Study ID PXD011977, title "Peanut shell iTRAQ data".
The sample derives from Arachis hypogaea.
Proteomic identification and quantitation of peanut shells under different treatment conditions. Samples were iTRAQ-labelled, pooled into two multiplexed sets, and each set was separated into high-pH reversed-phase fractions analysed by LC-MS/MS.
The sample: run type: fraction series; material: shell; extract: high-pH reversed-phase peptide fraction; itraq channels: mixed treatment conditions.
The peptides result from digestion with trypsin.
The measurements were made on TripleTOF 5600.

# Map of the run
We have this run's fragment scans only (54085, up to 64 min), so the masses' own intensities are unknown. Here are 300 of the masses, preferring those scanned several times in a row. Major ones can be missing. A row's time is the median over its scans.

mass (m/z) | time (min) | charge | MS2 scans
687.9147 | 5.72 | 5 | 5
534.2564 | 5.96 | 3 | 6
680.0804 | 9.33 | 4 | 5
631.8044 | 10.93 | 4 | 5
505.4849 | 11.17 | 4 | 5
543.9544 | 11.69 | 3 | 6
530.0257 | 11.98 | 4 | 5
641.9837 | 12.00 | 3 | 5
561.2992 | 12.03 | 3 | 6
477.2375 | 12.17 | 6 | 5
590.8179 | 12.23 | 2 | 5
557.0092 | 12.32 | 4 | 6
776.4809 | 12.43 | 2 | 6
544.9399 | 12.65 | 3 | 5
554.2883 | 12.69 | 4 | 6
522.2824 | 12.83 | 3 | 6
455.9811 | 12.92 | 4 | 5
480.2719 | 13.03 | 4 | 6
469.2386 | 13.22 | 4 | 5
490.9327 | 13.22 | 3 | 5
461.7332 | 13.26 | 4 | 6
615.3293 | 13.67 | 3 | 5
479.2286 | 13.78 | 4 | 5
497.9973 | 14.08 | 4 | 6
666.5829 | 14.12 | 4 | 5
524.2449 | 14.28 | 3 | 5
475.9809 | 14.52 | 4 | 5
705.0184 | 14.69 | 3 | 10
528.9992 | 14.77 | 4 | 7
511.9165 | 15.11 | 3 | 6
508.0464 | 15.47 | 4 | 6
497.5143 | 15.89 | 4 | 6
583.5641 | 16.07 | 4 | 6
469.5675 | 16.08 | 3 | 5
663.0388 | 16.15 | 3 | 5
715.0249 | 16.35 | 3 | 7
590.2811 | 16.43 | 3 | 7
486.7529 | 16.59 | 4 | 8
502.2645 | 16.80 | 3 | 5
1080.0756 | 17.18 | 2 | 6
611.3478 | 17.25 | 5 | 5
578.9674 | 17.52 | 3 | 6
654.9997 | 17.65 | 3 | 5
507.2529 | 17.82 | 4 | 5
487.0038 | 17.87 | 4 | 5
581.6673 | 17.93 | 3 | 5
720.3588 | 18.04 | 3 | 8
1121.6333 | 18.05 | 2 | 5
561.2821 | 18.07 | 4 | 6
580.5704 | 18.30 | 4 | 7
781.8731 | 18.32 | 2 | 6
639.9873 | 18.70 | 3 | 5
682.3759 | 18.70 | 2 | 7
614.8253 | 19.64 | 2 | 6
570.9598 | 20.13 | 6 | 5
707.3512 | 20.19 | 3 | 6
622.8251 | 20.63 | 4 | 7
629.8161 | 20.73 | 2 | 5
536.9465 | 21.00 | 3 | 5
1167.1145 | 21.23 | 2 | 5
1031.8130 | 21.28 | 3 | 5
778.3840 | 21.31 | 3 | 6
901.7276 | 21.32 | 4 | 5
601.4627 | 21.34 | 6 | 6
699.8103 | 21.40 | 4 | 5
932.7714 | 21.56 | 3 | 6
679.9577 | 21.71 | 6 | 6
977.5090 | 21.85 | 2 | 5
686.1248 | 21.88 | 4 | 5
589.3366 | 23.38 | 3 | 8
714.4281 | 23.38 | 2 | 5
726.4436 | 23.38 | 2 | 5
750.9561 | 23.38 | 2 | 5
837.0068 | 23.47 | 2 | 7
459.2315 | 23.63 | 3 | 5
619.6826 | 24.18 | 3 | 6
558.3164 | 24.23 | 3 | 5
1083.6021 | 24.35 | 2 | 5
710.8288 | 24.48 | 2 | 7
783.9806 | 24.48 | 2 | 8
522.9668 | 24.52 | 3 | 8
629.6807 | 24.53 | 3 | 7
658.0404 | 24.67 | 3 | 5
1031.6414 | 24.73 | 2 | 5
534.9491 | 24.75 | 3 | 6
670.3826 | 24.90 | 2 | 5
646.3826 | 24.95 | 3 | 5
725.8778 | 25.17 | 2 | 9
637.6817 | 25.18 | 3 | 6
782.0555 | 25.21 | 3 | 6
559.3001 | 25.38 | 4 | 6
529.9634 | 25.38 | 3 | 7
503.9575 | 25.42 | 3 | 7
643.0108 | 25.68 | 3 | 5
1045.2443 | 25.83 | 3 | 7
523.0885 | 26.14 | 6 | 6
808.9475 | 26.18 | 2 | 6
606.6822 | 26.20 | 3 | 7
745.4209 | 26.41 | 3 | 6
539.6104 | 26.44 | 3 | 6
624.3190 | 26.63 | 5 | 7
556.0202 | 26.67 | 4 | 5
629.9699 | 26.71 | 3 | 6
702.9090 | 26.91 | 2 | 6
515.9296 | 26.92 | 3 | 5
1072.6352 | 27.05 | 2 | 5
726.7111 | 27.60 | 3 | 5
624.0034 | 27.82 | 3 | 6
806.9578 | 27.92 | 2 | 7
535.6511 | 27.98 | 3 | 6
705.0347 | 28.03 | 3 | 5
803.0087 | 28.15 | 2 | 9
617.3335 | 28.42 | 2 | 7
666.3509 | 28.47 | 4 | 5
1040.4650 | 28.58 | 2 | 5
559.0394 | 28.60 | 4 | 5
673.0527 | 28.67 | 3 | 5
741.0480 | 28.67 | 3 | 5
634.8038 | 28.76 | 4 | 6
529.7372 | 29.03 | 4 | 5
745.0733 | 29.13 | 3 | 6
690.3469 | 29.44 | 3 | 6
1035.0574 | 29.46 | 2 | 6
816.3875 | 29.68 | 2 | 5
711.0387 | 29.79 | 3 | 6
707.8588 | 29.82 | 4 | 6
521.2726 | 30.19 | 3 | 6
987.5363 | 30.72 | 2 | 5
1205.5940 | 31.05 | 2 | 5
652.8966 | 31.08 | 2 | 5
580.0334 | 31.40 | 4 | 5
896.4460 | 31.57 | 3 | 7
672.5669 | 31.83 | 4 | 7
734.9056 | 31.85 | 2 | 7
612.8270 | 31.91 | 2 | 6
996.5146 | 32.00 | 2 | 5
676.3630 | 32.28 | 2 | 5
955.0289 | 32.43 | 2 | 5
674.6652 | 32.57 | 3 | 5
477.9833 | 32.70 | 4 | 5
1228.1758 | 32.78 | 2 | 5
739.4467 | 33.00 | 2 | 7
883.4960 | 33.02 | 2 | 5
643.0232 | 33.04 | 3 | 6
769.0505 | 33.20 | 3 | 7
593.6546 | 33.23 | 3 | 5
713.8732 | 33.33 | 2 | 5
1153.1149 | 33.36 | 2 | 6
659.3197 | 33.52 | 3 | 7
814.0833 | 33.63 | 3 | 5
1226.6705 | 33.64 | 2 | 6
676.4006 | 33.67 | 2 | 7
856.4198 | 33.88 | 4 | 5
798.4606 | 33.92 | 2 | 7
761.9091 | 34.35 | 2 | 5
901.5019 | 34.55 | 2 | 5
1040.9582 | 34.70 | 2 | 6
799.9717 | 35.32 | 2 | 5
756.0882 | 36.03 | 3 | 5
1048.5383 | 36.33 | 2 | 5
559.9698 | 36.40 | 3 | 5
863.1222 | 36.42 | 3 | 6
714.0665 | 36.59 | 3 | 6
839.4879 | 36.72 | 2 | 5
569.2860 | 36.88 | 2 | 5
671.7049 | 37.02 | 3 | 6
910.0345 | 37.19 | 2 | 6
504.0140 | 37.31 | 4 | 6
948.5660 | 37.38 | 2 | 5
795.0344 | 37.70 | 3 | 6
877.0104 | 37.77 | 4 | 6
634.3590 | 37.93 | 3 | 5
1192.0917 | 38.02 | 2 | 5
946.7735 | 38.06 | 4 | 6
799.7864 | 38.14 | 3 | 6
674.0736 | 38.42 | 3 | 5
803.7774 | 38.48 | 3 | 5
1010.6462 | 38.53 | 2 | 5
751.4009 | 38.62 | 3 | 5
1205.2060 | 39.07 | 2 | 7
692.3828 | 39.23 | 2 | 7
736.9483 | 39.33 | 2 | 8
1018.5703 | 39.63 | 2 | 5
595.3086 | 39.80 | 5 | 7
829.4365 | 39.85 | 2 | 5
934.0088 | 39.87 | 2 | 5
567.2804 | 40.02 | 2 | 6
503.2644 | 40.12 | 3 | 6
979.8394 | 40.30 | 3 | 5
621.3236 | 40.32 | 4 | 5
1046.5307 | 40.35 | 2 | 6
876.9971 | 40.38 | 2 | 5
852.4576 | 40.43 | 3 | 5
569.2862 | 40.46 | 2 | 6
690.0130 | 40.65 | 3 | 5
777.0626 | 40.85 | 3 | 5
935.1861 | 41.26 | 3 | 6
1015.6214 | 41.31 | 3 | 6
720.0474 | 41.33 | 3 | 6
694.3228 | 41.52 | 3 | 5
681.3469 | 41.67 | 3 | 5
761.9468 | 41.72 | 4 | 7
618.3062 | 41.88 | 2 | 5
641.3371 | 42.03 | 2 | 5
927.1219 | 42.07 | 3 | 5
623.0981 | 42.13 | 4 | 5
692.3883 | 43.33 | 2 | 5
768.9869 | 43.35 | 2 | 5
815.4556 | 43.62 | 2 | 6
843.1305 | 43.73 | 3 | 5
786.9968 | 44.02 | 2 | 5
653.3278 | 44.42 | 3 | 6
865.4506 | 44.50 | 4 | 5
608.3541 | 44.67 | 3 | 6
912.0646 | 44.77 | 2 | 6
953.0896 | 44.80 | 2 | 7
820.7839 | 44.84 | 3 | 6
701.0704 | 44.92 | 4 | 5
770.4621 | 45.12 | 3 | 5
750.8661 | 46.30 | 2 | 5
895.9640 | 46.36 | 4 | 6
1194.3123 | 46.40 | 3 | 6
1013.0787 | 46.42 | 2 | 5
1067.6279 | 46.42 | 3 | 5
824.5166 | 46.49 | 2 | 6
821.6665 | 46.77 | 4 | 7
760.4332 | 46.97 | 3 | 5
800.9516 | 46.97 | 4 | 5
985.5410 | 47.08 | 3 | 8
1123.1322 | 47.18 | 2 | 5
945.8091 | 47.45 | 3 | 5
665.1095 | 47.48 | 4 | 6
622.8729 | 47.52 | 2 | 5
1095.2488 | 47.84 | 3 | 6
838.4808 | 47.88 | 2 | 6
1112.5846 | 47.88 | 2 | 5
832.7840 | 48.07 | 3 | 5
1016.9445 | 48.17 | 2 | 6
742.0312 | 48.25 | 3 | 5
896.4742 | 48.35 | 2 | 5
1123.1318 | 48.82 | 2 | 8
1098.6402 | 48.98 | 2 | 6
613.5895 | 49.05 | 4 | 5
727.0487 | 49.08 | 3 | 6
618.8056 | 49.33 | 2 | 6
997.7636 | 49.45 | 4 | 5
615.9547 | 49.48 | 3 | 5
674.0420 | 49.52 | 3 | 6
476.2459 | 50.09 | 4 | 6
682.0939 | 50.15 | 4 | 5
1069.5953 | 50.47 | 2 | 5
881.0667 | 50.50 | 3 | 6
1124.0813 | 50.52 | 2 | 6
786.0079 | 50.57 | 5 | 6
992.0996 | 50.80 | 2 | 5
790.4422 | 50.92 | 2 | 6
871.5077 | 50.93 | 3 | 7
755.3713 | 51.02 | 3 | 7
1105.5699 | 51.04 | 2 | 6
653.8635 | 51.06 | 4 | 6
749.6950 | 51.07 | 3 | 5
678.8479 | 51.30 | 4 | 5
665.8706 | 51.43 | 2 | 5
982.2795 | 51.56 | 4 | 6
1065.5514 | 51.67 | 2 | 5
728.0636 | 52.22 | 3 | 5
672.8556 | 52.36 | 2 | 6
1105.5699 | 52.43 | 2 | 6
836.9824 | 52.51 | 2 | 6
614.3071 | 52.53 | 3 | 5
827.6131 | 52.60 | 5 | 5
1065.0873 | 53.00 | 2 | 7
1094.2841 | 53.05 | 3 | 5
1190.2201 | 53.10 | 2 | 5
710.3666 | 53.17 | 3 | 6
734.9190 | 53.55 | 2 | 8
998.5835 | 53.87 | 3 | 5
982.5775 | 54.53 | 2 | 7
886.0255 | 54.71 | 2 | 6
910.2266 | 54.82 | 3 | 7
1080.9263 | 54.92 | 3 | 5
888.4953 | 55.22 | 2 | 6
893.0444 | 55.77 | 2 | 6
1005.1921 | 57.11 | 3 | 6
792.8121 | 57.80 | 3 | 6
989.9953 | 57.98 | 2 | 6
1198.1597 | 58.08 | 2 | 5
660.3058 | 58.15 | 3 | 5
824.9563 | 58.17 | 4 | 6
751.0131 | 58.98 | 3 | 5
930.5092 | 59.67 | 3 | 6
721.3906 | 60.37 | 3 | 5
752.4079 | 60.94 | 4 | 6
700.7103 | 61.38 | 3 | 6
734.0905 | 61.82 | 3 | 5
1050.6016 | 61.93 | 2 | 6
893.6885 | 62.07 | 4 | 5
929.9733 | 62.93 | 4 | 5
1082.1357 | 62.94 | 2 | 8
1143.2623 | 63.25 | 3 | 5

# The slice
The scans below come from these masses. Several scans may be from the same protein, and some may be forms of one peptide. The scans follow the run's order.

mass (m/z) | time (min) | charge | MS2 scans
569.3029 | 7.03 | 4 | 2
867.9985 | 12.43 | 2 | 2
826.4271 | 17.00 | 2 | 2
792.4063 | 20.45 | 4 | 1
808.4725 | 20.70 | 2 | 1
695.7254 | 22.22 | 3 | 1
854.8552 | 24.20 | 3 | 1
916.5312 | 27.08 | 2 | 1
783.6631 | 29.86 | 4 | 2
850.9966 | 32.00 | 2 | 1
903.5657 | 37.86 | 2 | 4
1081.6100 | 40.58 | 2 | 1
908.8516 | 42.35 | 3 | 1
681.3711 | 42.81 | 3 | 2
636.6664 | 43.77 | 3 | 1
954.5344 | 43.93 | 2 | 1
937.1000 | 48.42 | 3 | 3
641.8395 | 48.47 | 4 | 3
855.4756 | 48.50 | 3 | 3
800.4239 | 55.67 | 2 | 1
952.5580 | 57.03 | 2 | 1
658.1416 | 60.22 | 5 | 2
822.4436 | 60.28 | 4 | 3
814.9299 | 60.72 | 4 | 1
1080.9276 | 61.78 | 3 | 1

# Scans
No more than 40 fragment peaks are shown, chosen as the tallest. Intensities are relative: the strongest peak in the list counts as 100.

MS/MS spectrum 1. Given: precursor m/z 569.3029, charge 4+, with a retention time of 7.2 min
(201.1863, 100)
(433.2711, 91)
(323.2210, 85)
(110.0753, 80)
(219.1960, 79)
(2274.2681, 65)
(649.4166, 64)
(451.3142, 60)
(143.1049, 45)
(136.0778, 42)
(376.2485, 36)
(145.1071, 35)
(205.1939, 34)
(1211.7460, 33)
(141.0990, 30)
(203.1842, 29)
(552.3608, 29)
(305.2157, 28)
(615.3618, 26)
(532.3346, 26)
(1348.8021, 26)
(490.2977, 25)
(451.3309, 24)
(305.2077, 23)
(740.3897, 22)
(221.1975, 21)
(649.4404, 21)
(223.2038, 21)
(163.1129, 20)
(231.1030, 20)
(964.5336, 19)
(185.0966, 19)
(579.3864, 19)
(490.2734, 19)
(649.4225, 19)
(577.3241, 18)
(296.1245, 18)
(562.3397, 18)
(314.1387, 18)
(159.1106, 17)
Peak identities: nothing assigned
Best match: unidentified

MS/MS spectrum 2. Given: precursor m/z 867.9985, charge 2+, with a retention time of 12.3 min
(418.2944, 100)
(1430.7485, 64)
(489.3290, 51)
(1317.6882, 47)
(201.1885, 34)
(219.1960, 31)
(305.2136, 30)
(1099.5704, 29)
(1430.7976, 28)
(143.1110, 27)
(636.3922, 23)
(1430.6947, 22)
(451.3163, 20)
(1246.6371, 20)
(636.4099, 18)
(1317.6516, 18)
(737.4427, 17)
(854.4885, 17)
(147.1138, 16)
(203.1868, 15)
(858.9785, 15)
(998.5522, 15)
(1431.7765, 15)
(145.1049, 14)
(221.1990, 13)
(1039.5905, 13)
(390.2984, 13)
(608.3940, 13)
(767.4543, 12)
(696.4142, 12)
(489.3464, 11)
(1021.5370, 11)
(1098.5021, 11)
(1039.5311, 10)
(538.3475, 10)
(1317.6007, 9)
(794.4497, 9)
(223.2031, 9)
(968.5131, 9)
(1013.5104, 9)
Peak identities:
mz,ion
305.2136,whole tag
390.2984,a1
418.2944,b1
451.3163,y1
489.3290,b2
538.3475,y2
608.3940,a3
636.4099,b3
696.4142,y4
737.4427,b4
767.4543,y5
854.4885,y6
858.9785,prec-H2O²⁺
968.5131,b7
998.5522,y8
1021.5370,b8-H2O
1039.5905,b8
1099.5704,y9
1246.6371,y10
1317.6882,y11
Best match: (+304.21)-IAFTGSSATGSK(+304.21) (0.99)
From: aminobutyraldehyde dehydrogenase (Ahy_A01g001790, A0A445EPG6)

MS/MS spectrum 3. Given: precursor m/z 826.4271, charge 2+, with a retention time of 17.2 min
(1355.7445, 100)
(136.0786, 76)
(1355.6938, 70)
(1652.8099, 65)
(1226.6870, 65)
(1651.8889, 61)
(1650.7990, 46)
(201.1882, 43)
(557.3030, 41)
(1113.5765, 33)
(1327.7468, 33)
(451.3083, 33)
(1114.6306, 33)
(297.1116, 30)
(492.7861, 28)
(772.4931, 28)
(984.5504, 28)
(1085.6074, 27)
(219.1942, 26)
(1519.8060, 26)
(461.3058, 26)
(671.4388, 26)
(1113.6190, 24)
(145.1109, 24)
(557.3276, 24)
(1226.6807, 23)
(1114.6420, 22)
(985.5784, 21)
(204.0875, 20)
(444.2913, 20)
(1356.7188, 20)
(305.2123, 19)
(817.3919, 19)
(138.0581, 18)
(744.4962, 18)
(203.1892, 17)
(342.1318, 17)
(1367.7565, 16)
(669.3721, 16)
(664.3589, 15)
Peak identities:
mz,ion
136.0786,imm(Y)
297.1116,y2
461.3058,b1
492.7861,b6²⁺
557.3030,b7²⁺
669.3721,b9-H2O²⁺
671.4388,b3
744.4962,a4
772.4931,b4
984.5504,b6
1085.6074,a7
1113.6190,b7
1114.6306,b7+i
1226.6870,b8
1355.7445,b9
Best match: (+304.21)-RPITPDELEYD (0.99)
From: N-acetyltransferase domain-containing protein (Ahy_A06g026486, A0A444YGW7)

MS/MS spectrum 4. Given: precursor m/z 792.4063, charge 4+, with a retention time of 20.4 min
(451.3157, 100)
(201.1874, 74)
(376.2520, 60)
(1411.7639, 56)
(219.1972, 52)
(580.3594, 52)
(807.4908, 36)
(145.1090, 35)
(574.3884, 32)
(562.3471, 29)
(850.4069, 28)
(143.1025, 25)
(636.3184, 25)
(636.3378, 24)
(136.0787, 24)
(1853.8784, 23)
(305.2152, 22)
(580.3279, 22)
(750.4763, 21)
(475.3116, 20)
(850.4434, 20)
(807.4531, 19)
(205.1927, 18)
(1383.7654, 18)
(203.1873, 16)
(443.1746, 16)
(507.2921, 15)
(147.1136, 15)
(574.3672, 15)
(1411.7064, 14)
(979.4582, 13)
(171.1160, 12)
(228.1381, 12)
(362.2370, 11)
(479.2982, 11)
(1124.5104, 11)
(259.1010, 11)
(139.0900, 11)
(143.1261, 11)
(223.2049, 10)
Peak identities:
mz,ion
305.2152,whole tag
376.2520,b1
451.3157,y1
479.2982,a2
507.2921,b2
562.3471,y2-H2O
580.3594,y2
636.3378,b3
750.4763,y4
807.4908,y5
850.4434,b5
979.4582,b6
1411.7639,b7
Best match: (+304.21)-AMEVDEK(+304.21)PTEDYNDIGGLEK(+304.21) selected as M+1 (0.50); alternatively (+304.21)-AMEVDEK(+304.21)PTEDYN(+0.98)DIGGLEK(+304.21) (0.35)
A deamidated peptide is hard to tell from a heavier isotope of the unmodified one.
From: AAA+ ATPase domain-containing protein (Ahy_B06g081011, A0A444YJW3)

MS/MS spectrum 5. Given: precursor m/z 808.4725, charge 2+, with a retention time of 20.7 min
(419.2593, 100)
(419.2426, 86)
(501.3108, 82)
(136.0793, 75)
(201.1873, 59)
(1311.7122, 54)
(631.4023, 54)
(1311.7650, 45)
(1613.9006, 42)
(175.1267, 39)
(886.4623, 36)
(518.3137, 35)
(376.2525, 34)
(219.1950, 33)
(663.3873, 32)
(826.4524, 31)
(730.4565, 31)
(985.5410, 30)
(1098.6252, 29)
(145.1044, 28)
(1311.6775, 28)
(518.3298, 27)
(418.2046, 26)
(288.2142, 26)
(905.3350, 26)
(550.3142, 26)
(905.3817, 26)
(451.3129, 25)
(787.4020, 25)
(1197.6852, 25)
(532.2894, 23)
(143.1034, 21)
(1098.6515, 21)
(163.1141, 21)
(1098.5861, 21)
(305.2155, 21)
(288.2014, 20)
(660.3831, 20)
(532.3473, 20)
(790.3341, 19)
Peak identities:
mz,ion
288.2014,y2
419.2593,b1
501.3108,y5
518.3298,b2
631.4023,b3
787.4020,y9
886.4623,y10
985.5410,y11
1098.5861,b9-NH3
1098.6252,y12
1197.6852,y13
1311.7122,b12-NH3
Best match: (+304.21)-NVLVVGGGDGGVLR (0.99)
From: PABS domain-containing protein (Ahy_A08g038052, A0A445BSI1)

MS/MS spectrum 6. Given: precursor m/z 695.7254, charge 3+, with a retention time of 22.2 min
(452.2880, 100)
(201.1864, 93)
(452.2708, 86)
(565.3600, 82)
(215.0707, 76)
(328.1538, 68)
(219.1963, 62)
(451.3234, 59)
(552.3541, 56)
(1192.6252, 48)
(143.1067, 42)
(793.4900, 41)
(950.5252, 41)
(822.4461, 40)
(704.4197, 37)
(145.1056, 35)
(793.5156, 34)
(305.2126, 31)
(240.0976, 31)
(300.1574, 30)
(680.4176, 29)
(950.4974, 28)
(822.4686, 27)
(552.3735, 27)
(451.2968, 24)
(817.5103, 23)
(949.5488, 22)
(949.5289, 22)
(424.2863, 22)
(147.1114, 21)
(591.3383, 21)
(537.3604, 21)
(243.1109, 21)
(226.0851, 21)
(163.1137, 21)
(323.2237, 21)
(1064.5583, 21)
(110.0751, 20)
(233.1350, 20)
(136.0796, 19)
Peak identities:
mz,ion
305.2126,whole tag
424.2863,a1
451.3234,y1
452.2880,b1
537.3604,a2
552.3735,y2
565.3600,b2
822.4686,b4
950.5252,b5
1064.5583,b6
1192.6252,b7
Best match: (+304.21)-FLEQQNQVLETK(+304.21) (0.95)

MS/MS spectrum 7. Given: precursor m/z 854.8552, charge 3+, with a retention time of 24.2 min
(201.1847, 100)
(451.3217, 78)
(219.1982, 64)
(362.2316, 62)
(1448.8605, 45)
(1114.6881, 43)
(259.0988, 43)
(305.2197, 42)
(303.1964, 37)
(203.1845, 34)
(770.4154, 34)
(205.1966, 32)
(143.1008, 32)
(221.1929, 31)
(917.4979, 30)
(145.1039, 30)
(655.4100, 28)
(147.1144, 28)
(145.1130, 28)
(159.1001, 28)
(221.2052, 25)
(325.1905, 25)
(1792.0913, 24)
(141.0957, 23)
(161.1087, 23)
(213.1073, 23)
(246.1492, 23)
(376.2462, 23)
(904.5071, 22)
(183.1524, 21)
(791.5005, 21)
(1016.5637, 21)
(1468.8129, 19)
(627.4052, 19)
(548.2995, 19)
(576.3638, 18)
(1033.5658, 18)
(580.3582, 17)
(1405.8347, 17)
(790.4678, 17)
Peak identities:
mz,ion
362.2316,b1
451.3217,y1
580.3582,y2
627.4052,a4
655.4100,b4
917.4979,b6
1016.5637,b7
1114.6881,y7
1448.8605,b8
Best match: (+304.21)-GPPVDFVK(+304.21)PINPIEK(+304.21) (0.99)
From: PABS domain-containing protein (Ahy_A08g038052, A0A445BSI1)

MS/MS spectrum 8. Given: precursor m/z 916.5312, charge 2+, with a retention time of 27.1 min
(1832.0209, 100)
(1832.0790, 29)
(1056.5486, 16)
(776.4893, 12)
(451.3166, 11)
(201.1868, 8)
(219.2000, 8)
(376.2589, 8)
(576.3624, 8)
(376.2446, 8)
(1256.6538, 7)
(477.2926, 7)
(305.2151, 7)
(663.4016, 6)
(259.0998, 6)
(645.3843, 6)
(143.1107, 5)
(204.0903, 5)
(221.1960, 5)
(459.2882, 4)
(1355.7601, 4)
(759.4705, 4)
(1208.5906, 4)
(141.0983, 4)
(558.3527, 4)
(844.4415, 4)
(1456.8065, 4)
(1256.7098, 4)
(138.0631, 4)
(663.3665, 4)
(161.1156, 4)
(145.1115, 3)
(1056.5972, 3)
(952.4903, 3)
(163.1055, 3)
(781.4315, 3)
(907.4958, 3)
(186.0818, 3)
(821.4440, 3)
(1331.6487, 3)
Peak identities:
mz,ion
305.2151,whole tag
376.2446,b1
451.3166,y1
459.2882,b2-H2O
477.2926,b2
558.3527,b3-H2O
576.3624,b3
645.3843,b4-H2O
663.4016,b4
776.4893,b5
1256.7098,y8
1355.7601,y9
1456.8065,y10
Best match: (+304.21)-ATVSLPMETFK(+304.21) (0.99)
From: aminobutyraldehyde dehydrogenase (Ahy_A01g001790, A0A445EPG6)

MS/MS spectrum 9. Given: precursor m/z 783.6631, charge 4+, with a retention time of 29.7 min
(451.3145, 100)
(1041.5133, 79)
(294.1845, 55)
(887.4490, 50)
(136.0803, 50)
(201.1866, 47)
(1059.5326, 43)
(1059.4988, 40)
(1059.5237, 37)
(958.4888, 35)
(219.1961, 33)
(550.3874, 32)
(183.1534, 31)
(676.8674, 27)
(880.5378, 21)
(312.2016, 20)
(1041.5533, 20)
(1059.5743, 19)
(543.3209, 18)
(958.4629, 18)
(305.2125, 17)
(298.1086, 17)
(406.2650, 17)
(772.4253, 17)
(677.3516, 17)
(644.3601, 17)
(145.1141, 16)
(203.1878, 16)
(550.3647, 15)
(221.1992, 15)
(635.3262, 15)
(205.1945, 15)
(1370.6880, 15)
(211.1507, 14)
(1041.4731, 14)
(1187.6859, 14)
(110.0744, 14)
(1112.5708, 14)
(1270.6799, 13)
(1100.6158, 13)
Peak identities:
mz,ion
305.2125,whole tag
406.2650,b1
451.3145,y1
543.3209,b2
550.3874,y2
644.3601,b3
676.8674,b10-H2O²⁺
677.3516,b10-NH3²⁺
772.4253,b4
880.5378,y5
887.4490,b5
958.4888,b6
1041.5133,b7-H2O
1059.5326,b7
1100.6158,y7
Best match: (+304.21)-THTQDATPLTLGQEFSGYTTQVK(+304.21) (0.99)
From: fumarate hydratase (Ahy_B01g053249, A0A445ARD2)

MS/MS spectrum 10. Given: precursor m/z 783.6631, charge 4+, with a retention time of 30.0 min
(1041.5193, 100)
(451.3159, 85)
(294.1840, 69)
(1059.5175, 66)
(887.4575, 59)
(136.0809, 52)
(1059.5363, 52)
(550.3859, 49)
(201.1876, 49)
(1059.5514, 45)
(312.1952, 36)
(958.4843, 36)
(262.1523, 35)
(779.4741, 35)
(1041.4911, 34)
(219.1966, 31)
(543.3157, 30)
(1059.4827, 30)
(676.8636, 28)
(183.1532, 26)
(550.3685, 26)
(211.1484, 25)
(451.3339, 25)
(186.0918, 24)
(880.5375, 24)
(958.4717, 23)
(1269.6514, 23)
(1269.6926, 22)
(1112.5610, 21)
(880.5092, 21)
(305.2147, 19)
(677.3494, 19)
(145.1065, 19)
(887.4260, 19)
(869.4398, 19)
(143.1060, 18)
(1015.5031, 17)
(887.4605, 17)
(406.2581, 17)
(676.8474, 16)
The same precursor as scan 9 and at about the same time. The peaks in common include that scan's b1, b2, b5, b6, b7, y1, y2 and y5.
Peak identities:
mz,ion
406.2581,b1
451.3159,y1
543.3157,b2
550.3859,y2
676.8636,b10-H2O²⁺
677.3494,b10-NH3²⁺
869.4398,b5-H2O
880.5375,y5
887.4575,b5
958.4843,b6
1041.5193,b7-H2O
1059.5363,b7
Best match: (+304.21)-THTQDATPLTLGQEFSGYTTQVK(+304.21) (0.90)
From: fumarate hydratase (Ahy_B01g053249, A0A445ARD2)

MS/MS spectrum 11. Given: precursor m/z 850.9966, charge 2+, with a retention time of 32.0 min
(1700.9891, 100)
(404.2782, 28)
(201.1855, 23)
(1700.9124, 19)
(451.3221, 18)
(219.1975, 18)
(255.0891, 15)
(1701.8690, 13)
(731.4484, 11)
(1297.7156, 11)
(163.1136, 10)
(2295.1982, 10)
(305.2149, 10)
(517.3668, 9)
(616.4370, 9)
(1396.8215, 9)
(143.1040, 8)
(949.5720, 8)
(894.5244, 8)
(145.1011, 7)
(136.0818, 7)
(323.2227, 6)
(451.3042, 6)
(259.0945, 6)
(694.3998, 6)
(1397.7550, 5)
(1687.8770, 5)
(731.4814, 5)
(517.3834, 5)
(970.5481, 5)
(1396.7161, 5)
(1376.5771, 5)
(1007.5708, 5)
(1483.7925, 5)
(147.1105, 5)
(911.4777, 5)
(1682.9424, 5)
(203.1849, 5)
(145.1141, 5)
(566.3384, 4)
Peak identities:
mz,ion
404.2782,b1
451.3221,y1
517.3668,b2
566.3384,y2
616.4370,b3
694.3998,y3
731.4484,b4
894.5244,b5
970.5481,y5
1297.7156,y8
1700.9891,prec
Best match: (+304.21)-VLVDYLQDK(+304.21) (0.99)
From: Ribosomal protein L7/L12 C-terminal domain-containing protein (Ahy_B10g101663, A0A444X018)

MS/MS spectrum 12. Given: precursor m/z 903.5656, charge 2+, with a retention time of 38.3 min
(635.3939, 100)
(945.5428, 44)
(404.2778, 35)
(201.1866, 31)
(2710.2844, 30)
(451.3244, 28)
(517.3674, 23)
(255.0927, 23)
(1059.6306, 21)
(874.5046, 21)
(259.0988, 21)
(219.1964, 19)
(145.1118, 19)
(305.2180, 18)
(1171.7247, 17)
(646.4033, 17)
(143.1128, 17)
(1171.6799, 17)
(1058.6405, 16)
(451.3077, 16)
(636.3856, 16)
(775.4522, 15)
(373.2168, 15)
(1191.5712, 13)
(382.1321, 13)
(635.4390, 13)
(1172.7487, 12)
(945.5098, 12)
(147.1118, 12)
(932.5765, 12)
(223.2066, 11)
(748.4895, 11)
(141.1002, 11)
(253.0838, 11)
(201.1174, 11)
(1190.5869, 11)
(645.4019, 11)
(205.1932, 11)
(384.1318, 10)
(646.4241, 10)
Peak identities:
mz,ion
404.2778,b1
451.3244,y1
517.3674,b2
635.3939,y3
636.3856,y9-H2O²⁺
646.4033,b3
748.4895,y4
775.4522,b4
874.5046,b5
945.5428,b6
1058.6405,b7
1171.7247,b8
Best match: (+304.21)-VLEEVALIPSK(+304.21) (0.99)
From: 40S ribosomal protein (Ahy_A02g005651, A0A445E7X0)

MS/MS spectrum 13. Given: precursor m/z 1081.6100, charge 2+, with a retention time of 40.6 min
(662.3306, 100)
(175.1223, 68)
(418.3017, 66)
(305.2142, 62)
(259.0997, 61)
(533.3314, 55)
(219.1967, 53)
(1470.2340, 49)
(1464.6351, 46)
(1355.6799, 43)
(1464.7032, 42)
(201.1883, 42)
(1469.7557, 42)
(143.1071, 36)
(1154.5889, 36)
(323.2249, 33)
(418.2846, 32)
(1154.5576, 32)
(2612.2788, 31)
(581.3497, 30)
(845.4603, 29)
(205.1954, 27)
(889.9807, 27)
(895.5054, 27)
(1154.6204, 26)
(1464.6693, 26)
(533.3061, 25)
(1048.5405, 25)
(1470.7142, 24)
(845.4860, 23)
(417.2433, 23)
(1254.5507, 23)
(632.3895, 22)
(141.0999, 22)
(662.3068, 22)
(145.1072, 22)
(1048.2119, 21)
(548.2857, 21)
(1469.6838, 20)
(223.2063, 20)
Peak identities:
mz,ion
175.1223,y1
417.2433,y3
418.3017,b1
581.3497,b2
845.4603,y7
895.5054,b5
1154.6204,y10
Best match: (+304.21)-IYISNLPPDVTIDELR (0.90)
From: Transcription initiation factor TFIID subunit 15b (Ahy_B07g087072, A0A444YB53)

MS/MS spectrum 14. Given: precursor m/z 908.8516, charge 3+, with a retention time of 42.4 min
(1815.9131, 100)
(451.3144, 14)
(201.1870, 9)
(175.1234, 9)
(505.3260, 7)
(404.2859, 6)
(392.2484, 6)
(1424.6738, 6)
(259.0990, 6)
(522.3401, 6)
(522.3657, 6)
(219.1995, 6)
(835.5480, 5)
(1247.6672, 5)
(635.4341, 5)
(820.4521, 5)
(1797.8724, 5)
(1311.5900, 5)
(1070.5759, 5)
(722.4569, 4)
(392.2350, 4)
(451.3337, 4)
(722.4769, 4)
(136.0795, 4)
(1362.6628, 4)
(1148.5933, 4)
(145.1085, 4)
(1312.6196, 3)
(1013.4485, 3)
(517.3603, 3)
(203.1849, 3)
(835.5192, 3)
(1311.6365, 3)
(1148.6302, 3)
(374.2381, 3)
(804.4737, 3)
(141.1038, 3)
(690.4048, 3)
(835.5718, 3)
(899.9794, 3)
Peak identities:
mz,ion
451.3144,y1
505.3260,y2-NH3
517.3603,b2
635.4341,y3
835.5480,y5
1148.5933,b8
1247.6672,b9
Best match: (+304.21)-VLSSEVNDVDATQQVLSLAK(+304.21) (0.90)
From: ATP-dependent (S)-NAD(P)H-hydrate dehydratase (Ahy_A10g050581, A0A445B9V8)

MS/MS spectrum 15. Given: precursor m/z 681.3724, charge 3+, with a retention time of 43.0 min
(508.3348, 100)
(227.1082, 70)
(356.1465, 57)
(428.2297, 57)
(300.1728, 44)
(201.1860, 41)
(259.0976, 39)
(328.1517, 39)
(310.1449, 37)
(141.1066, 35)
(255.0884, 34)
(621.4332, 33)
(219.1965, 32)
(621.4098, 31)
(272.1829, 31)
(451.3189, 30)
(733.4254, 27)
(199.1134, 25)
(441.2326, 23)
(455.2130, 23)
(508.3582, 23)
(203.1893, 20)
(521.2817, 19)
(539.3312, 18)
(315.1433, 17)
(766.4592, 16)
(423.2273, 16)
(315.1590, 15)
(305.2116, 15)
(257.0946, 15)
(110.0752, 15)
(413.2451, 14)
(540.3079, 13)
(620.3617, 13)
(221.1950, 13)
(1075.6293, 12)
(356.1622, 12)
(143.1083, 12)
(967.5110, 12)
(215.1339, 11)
Peak identities:
mz,ion
305.2116,whole tag
451.3189,y1
508.3348,y2
621.4332,y3
Best match: (+304.21)-LNLSGNGGSEMGIGK(+304.21) (0.35); alternatively (+304.21)-HRNSDFIC(+57.02)SIGK(+304.21) (0.05)
The evidence is split between these peptides.
From: Auxin-induced protein (Ahy_A05g023212, A0A445D2M3), if the peptide is right

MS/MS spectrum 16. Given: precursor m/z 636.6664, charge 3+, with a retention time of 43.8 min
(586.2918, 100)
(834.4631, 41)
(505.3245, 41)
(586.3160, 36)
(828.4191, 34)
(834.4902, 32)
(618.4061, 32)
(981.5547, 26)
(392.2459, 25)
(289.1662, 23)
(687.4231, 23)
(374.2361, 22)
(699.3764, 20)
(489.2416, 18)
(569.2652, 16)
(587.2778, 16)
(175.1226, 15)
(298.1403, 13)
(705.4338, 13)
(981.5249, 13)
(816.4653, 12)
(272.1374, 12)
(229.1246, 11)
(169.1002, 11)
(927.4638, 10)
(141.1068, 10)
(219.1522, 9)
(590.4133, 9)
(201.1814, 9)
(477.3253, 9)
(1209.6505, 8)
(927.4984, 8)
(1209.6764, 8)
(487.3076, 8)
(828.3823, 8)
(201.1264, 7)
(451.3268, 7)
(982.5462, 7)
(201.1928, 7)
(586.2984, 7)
Peak identities:
mz,ion
272.1374,y2-NH3
289.1662,y2
298.1403,int. PAE
392.2459,b1
477.3253,a2
489.2416,y4
505.3245,b2
569.2652,y5-NH3
586.2918,y5
590.4133,a3
618.4061,b3
687.4231,b4-H2O
699.3764,y6
705.4338,b4
816.4653,b5-H2O
828.4191,y7
834.4902,b5
927.4984,y8
981.5547,b6
1209.6764,b8
Best match: (+304.21)-SLLSEFVEIPAENR (0.99)
From: AAA+ ATPase domain-containing protein (Ahy_A04g020591, A0A445DI38)

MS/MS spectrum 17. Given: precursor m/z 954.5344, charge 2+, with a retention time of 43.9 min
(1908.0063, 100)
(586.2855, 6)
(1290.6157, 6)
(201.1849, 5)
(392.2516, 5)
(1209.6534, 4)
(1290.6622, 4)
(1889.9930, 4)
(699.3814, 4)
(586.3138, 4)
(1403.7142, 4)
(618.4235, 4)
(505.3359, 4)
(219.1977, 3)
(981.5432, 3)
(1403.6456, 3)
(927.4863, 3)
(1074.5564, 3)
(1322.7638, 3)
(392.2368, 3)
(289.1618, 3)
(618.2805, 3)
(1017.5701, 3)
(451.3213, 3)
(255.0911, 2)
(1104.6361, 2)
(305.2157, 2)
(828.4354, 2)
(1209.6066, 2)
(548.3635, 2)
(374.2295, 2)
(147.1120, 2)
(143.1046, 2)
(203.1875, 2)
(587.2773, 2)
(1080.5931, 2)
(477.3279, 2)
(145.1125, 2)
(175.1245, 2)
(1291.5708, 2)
The same neutral mass as scan 16, at another charge and at about the same time. The peaks in common include that scan's b2, b6, b8, y2, y5, y6, y7 and y8.
Peak identities:
mz,ion
289.1618,y2
392.2516,b1
477.3279,a2
505.3359,b2
586.2855,y5
618.4235,b3
699.3814,y6
828.4354,y7
927.4863,y8
981.5432,b6
1074.5564,y9
1209.6534,b8
1290.6157,y11
1322.7638,b9
1403.7142,y12
Best match: (+304.21)-SLLSEFVEIPAENR (0.99)
From: AAA+ ATPase domain-containing protein (Ahy_A04g020591, A0A445DI38)

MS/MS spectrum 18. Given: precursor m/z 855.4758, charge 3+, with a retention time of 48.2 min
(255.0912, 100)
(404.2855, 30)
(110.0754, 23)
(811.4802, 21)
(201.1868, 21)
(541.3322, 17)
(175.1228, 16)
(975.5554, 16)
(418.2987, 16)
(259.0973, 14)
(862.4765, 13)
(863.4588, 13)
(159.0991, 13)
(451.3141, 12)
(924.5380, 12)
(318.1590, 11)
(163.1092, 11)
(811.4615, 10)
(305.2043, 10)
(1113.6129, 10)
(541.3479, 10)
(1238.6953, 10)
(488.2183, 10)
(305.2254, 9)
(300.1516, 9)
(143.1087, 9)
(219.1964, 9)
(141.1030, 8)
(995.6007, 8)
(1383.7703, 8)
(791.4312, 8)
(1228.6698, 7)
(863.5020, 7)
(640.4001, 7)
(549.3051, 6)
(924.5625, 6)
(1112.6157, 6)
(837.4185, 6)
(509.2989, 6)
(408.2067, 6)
Peak identities:
mz,ion
404.2855,b1
541.3322,b2
549.3051,y4
640.4001,b3
791.4312,y6
811.4802,b5
862.4765,y7
924.5625,b6
975.5554,y8
995.6007,b7
1112.6157,y9
1113.6129,b18-NH3²⁺
1238.6953,b9
Best match: (+304.21)-VHVGNLAWGVDHLALENLFR (0.99)
From: RRM domain-containing protein (Ahy_A02g005501, A0A445E6X1)

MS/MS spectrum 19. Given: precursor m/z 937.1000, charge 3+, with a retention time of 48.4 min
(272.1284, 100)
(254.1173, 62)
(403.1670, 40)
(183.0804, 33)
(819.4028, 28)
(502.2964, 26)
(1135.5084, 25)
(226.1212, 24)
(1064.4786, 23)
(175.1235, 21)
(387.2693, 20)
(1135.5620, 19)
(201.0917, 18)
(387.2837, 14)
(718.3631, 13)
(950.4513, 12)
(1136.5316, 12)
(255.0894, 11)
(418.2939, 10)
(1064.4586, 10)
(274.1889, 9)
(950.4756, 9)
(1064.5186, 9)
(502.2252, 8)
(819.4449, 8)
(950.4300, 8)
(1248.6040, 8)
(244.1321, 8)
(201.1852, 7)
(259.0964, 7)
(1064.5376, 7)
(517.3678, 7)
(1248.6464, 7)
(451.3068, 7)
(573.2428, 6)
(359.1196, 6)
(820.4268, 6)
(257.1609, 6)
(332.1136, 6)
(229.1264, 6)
Peak identities:
mz,ion
183.0804,b2-H2O
201.0917,b2
244.1321,a3
254.1173,b3-H2O
257.1609,y2-NH3
272.1284,b3
274.1889,y2
332.1136,int. TDD
359.1196,int. DDQ
387.2693,y3
403.1670,b4
502.2252,b5
502.2964,y4
718.3631,y6
950.4513,y8
1064.5186,y9
1135.5620,y10
1248.6464,y11
Best match: (+42.01)-ASAMVEDTNLEDDQLANMTTDDIVR (0.90)
From: AAA+ ATPase domain-containing protein (Ahy_B06g081011, A0A444YJW3)

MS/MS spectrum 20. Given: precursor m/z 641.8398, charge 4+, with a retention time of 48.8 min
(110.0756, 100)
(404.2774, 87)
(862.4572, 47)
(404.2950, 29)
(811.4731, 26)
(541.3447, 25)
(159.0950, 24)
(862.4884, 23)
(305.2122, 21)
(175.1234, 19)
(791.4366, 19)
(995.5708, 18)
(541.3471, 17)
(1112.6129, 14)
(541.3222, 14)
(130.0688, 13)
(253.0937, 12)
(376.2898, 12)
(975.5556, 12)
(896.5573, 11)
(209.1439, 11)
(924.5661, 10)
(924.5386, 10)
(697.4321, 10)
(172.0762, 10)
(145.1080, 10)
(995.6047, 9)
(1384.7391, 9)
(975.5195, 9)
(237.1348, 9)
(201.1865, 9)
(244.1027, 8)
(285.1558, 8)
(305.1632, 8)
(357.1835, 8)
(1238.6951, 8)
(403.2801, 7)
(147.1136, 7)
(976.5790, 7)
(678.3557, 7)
Same neutral mass as scan 18, at another charge. Recurring here: scan 18's b5, b6, b7, b9, y6, y7, y8 and y9.
Peak identities:
mz,ion
285.1558,int. GNL
305.1632,y2-NH3
305.2122,whole tag
376.2898,a1
404.2774,b1
541.3447,b2
678.3557,y5
697.4321,b4
791.4366,y6
811.4731,b5
862.4884,y7
896.5573,a6
924.5661,b6
975.5556,y8
995.6047,b7
1112.6129,y9
1238.6951,b9
Best match: (+304.21)-VHVGNLAWGVDHLALENLFR (0.99)
From: RRM domain-containing protein (Ahy_A02g005501, A0A445E6X1)

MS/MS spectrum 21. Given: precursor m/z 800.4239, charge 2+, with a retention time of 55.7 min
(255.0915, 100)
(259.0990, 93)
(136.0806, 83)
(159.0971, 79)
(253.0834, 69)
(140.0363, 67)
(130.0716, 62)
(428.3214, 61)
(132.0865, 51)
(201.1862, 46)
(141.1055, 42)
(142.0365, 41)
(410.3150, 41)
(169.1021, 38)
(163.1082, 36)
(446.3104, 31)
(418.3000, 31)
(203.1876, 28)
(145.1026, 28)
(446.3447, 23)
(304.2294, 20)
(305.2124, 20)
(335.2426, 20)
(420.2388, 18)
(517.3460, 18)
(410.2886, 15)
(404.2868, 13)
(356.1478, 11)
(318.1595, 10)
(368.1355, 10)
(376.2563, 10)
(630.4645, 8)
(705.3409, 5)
Peak identities: nothing assigned
Best match: unidentified

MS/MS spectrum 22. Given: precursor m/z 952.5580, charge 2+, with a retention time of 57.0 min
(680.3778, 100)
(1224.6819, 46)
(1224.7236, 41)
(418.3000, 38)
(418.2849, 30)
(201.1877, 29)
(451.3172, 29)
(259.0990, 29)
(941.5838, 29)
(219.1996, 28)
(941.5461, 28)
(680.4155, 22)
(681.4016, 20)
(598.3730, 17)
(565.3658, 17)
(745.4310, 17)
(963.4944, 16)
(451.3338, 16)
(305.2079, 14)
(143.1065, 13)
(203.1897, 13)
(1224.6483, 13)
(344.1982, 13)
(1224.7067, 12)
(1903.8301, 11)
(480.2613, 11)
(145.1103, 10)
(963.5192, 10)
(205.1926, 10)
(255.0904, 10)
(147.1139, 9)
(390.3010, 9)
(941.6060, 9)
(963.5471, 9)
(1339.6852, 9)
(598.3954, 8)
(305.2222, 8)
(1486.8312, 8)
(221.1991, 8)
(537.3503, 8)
Peak identities:
mz,ion
344.1982,int. PVF
390.3010,a1
418.3000,b1
451.3172,y1
480.2613,int. PWPV
565.3658,b2
598.3954,y2
941.5838,y5
963.5192,b5
1224.7067,y7
1486.8312,y9
Best match: (+304.21)-LFDPWPVFFK(+304.21) (0.99)
From: Mitochondrial ATP synthase 6 kDa subunit (Ahy_B08g094167, A0A444Y810)

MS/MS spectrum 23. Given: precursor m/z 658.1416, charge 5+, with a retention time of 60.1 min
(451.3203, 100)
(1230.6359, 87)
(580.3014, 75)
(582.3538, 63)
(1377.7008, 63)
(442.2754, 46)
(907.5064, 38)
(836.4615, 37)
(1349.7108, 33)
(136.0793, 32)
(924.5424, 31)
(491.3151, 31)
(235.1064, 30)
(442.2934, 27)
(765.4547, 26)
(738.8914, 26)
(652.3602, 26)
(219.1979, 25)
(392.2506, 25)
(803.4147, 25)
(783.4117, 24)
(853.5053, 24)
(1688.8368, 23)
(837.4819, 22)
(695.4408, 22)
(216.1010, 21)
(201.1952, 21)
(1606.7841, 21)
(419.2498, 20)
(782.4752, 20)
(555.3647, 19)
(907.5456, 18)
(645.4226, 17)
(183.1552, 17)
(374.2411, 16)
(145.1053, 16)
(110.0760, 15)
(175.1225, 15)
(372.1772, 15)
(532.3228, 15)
Peak identities:
mz,ion
451.3203,y1
580.3014,b8²⁺
582.3538,y2
652.3602,b3
695.4408,y3
738.8914,b11²⁺
765.4547,b4
782.4752,y4
803.4147,b12²⁺
853.5053,y5
907.5064,b6
924.5424,y6
1230.6359,b9
1349.7108,a10
1377.7008,b10
1688.8368,b13-H2O
Best match: (+304.21)-FEALAAHDAFVETSGALNTIAASLMK(+304.21) (0.99)
From: fumarate hydratase (Ahy_B01g053249, A0A445ARD2)

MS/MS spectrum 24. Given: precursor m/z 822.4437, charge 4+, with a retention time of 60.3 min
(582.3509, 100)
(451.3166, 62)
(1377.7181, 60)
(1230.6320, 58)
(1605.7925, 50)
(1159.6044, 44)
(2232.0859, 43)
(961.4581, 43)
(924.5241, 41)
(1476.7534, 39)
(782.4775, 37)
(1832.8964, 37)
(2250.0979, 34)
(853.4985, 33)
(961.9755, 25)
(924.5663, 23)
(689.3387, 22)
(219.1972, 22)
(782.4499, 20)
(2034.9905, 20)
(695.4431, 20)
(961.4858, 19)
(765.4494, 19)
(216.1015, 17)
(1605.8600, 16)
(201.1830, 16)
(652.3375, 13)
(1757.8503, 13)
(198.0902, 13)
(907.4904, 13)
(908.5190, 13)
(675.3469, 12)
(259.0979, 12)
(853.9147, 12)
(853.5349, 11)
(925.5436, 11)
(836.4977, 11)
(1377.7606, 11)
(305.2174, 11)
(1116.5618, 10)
Same neutral mass as scan 23, in a different charge state and at about the same time. Recurring here: scan 23's b4, b9, b10, y1, y2, y3, y4 and y5.
Peak identities:
mz,ion
451.3166,y1
582.3509,y2
695.4431,y3
765.4494,b4
782.4499,y13-NH3²⁺
782.4775,y4
836.4977,b5
853.4985,y5
924.5663,y6
961.4858,b16²⁺
1116.5618,b19-H2O²⁺
1159.6044,b8
1230.6320,b9
1377.7181,b10
1476.7534,b11
1605.7925,b12
1832.8964,b15-H2O
2232.0859,b19-H2O
2250.0979,b19
Best match: (+304.21)-FEALAAHDAFVETSGALNTIAASLMK(+304.21) (0.99)
From: fumarate hydratase (Ahy_B01g053249, A0A445ARD2)

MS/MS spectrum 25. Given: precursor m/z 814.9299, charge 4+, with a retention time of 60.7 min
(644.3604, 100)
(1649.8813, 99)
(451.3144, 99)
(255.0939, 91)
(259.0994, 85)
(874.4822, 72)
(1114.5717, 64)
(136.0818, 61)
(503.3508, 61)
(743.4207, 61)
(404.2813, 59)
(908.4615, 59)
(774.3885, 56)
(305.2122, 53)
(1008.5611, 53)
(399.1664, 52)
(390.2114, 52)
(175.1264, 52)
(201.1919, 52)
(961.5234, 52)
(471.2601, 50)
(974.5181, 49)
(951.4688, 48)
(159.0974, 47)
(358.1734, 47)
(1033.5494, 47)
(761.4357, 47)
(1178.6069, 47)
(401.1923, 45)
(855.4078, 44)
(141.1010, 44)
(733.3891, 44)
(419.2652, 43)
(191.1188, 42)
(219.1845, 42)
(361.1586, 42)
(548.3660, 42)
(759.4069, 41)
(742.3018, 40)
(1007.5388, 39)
Peak identities:
mz,ion
305.2122,whole tag
404.2813,b1
503.3508,b2
743.4207,y7
761.4357,b4
961.5234,y9
1649.8813,y15
Best match: (+304.21)-VVEEFVM(+15.99)EQPVPPYLFAFAVGQLGNR (0.60)
From: Leucine aminopeptidase (Ahy_B09g099503, A0A444XUU8), if the peptide is right

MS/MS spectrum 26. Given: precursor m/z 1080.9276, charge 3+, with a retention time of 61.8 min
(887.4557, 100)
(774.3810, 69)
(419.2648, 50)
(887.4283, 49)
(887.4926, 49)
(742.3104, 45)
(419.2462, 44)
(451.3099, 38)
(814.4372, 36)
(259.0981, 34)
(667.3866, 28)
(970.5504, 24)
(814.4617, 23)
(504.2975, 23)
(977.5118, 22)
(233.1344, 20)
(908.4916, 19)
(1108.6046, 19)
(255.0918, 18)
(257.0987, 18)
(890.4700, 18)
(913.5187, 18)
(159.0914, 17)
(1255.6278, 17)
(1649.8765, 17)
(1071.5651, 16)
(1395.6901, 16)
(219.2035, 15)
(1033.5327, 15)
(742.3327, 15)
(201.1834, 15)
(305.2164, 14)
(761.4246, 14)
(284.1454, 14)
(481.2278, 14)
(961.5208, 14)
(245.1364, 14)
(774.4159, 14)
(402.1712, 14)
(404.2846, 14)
Peak identities:
mz,ion
404.2846,b1
761.4246,b4
814.4617,y8
908.4916,b5
961.5208,y9
1395.6901,b9
1649.8765,y15
Best match: (+304.21)-VVEEFVMEQPVPPYLFAFAVGQLGNR (0.90)
From: Leucine aminopeptidase (Ahy_B09g099503, A0A444XUU8)

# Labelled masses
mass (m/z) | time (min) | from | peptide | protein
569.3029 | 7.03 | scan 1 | unlabelled | -
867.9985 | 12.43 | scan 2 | (+304.21)-IAFTGSSATGSK(+304.21) | aminobutyraldehyde dehydrogenase (A0A445EPG6)
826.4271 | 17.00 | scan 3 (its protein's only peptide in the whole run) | (+304.21)-RPITPDELEYD | N-acetyltransferase domain-containing protein (A0A444YGW7) (rests on one peptide)
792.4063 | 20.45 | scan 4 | (+304.21)-AMEVDEK(+304.21)PTEDYNDIGGLEK(+304.21) selected as M+1 (uncertain) | AAA+ ATPase domain-containing protein (A0A444YJW3)
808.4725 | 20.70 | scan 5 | (+304.21)-NVLVVGGGDGGVLR | PABS domain-containing protein (A0A445BSI1)
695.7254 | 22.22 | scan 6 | (+304.21)-FLEQQNQVLETK(+304.21) | -
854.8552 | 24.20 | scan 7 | (+304.21)-GPPVDFVK(+304.21)PINPIEK(+304.21) | PABS domain-containing protein (A0A445BSI1)
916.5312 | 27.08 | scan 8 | (+304.21)-ATVSLPMETFK(+304.21) | aminobutyraldehyde dehydrogenase (A0A445EPG6)
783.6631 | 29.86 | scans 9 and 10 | (+304.21)-THTQDATPLTLGQEFSGYTTQVK(+304.21) | fumarate hydratase (A0A445ARD2)
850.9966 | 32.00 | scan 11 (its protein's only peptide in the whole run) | (+304.21)-VLVDYLQDK(+304.21) | Ribosomal protein L7/L12 C-terminal domain-containing protein (A0A444X018) (rests on one peptide)
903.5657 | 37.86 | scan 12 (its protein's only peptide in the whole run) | (+304.21)-VLEEVALIPSK(+304.21) | 40S ribosomal protein (A0A445E7X0) (rests on one peptide)
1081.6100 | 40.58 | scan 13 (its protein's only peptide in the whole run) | (+304.21)-IYISNLPPDVTIDELR | Transcription initiation factor TFIID subunit 15b (A0A444YB53) (rests on one peptide)
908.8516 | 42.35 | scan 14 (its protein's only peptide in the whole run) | (+304.21)-VLSSEVNDVDATQQVLSLAK(+304.21) | ATP-dependent (S)-NAD(P)H-hydrate dehydratase (A0A445B9V8) (rests on one peptide)
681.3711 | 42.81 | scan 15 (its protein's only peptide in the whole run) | (+304.21)-LNLSGNGGSEMGIGK(+304.21) (only a guess) | Auxin-induced protein (A0A445D2M3), if the peptide is right (rests on one peptide)
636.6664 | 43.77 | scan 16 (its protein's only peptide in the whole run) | (+304.21)-SLLSEFVEIPAENR | AAA+ ATPase domain-containing protein (A0A445DI38) (rests on one peptide)
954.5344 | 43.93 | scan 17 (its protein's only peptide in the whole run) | (+304.21)-SLLSEFVEIPAENR | AAA+ ATPase domain-containing protein (A0A445DI38) (rests on one peptide)
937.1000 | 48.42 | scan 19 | (+42.01)-ASAMVEDTNLEDDQLANMTTDDIVR | AAA+ ATPase domain-containing protein (A0A444YJW3)
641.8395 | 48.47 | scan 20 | (+304.21)-VHVGNLAWGVDHLALENLFR | RRM domain-containing protein (A0A445E6X1)
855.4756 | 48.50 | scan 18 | (+304.21)-VHVGNLAWGVDHLALENLFR | RRM domain-containing protein (A0A445E6X1)
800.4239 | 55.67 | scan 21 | unlabelled | -
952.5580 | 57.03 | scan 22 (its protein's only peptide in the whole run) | (+304.21)-LFDPWPVFFK(+304.21) | Mitochondrial ATP synthase 6 kDa subunit (A0A444Y810) (rests on one peptide)
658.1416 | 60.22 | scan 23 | (+304.21)-FEALAAHDAFVETSGALNTIAASLMK(+304.21) | fumarate hydratase (A0A445ARD2)
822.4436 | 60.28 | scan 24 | (+304.21)-FEALAAHDAFVETSGALNTIAASLMK(+304.21) | fumarate hydratase (A0A445ARD2)
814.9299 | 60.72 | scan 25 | (+304.21)-VVEEFVM(+15.99)EQPVPPYLFAFAVGQLGNR (uncertain) | Leucine aminopeptidase (A0A444XUU8), if the peptide is right
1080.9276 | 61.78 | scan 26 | (+304.21)-VVEEFVMEQPVPPYLFAFAVGQLGNR | Leucine aminopeptidase (A0A444XUU8)

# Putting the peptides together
- Scans 2 and 8: 2 peptides of aminobutyraldehyde dehydrogenase (Ahy_A01g001790, A0A445EPG6). These scans cover residues 134-144 and 234-245 of its 503 residues.
- Scans 4 and 19: 2 peptides of AAA+ ATPase domain-containing protein (Ahy_B06g081011, A0A444YJW3). These scans cover residues 18-42 and 174-193 of its 439 residues.
- Scans 5 and 7: 2 peptides of PABS domain-containing protein (Ahy_A08g038052, A0A445BSI1). These scans cover residues 145-158 and 306-320 of its 362 residues.
- Scans 9, 10, 23 and 24: 2 peptides of fumarate hydratase (Ahy_B01g053249, A0A445ARD2). These scans cover residues 220-242 and 298-323 of its 497 residues.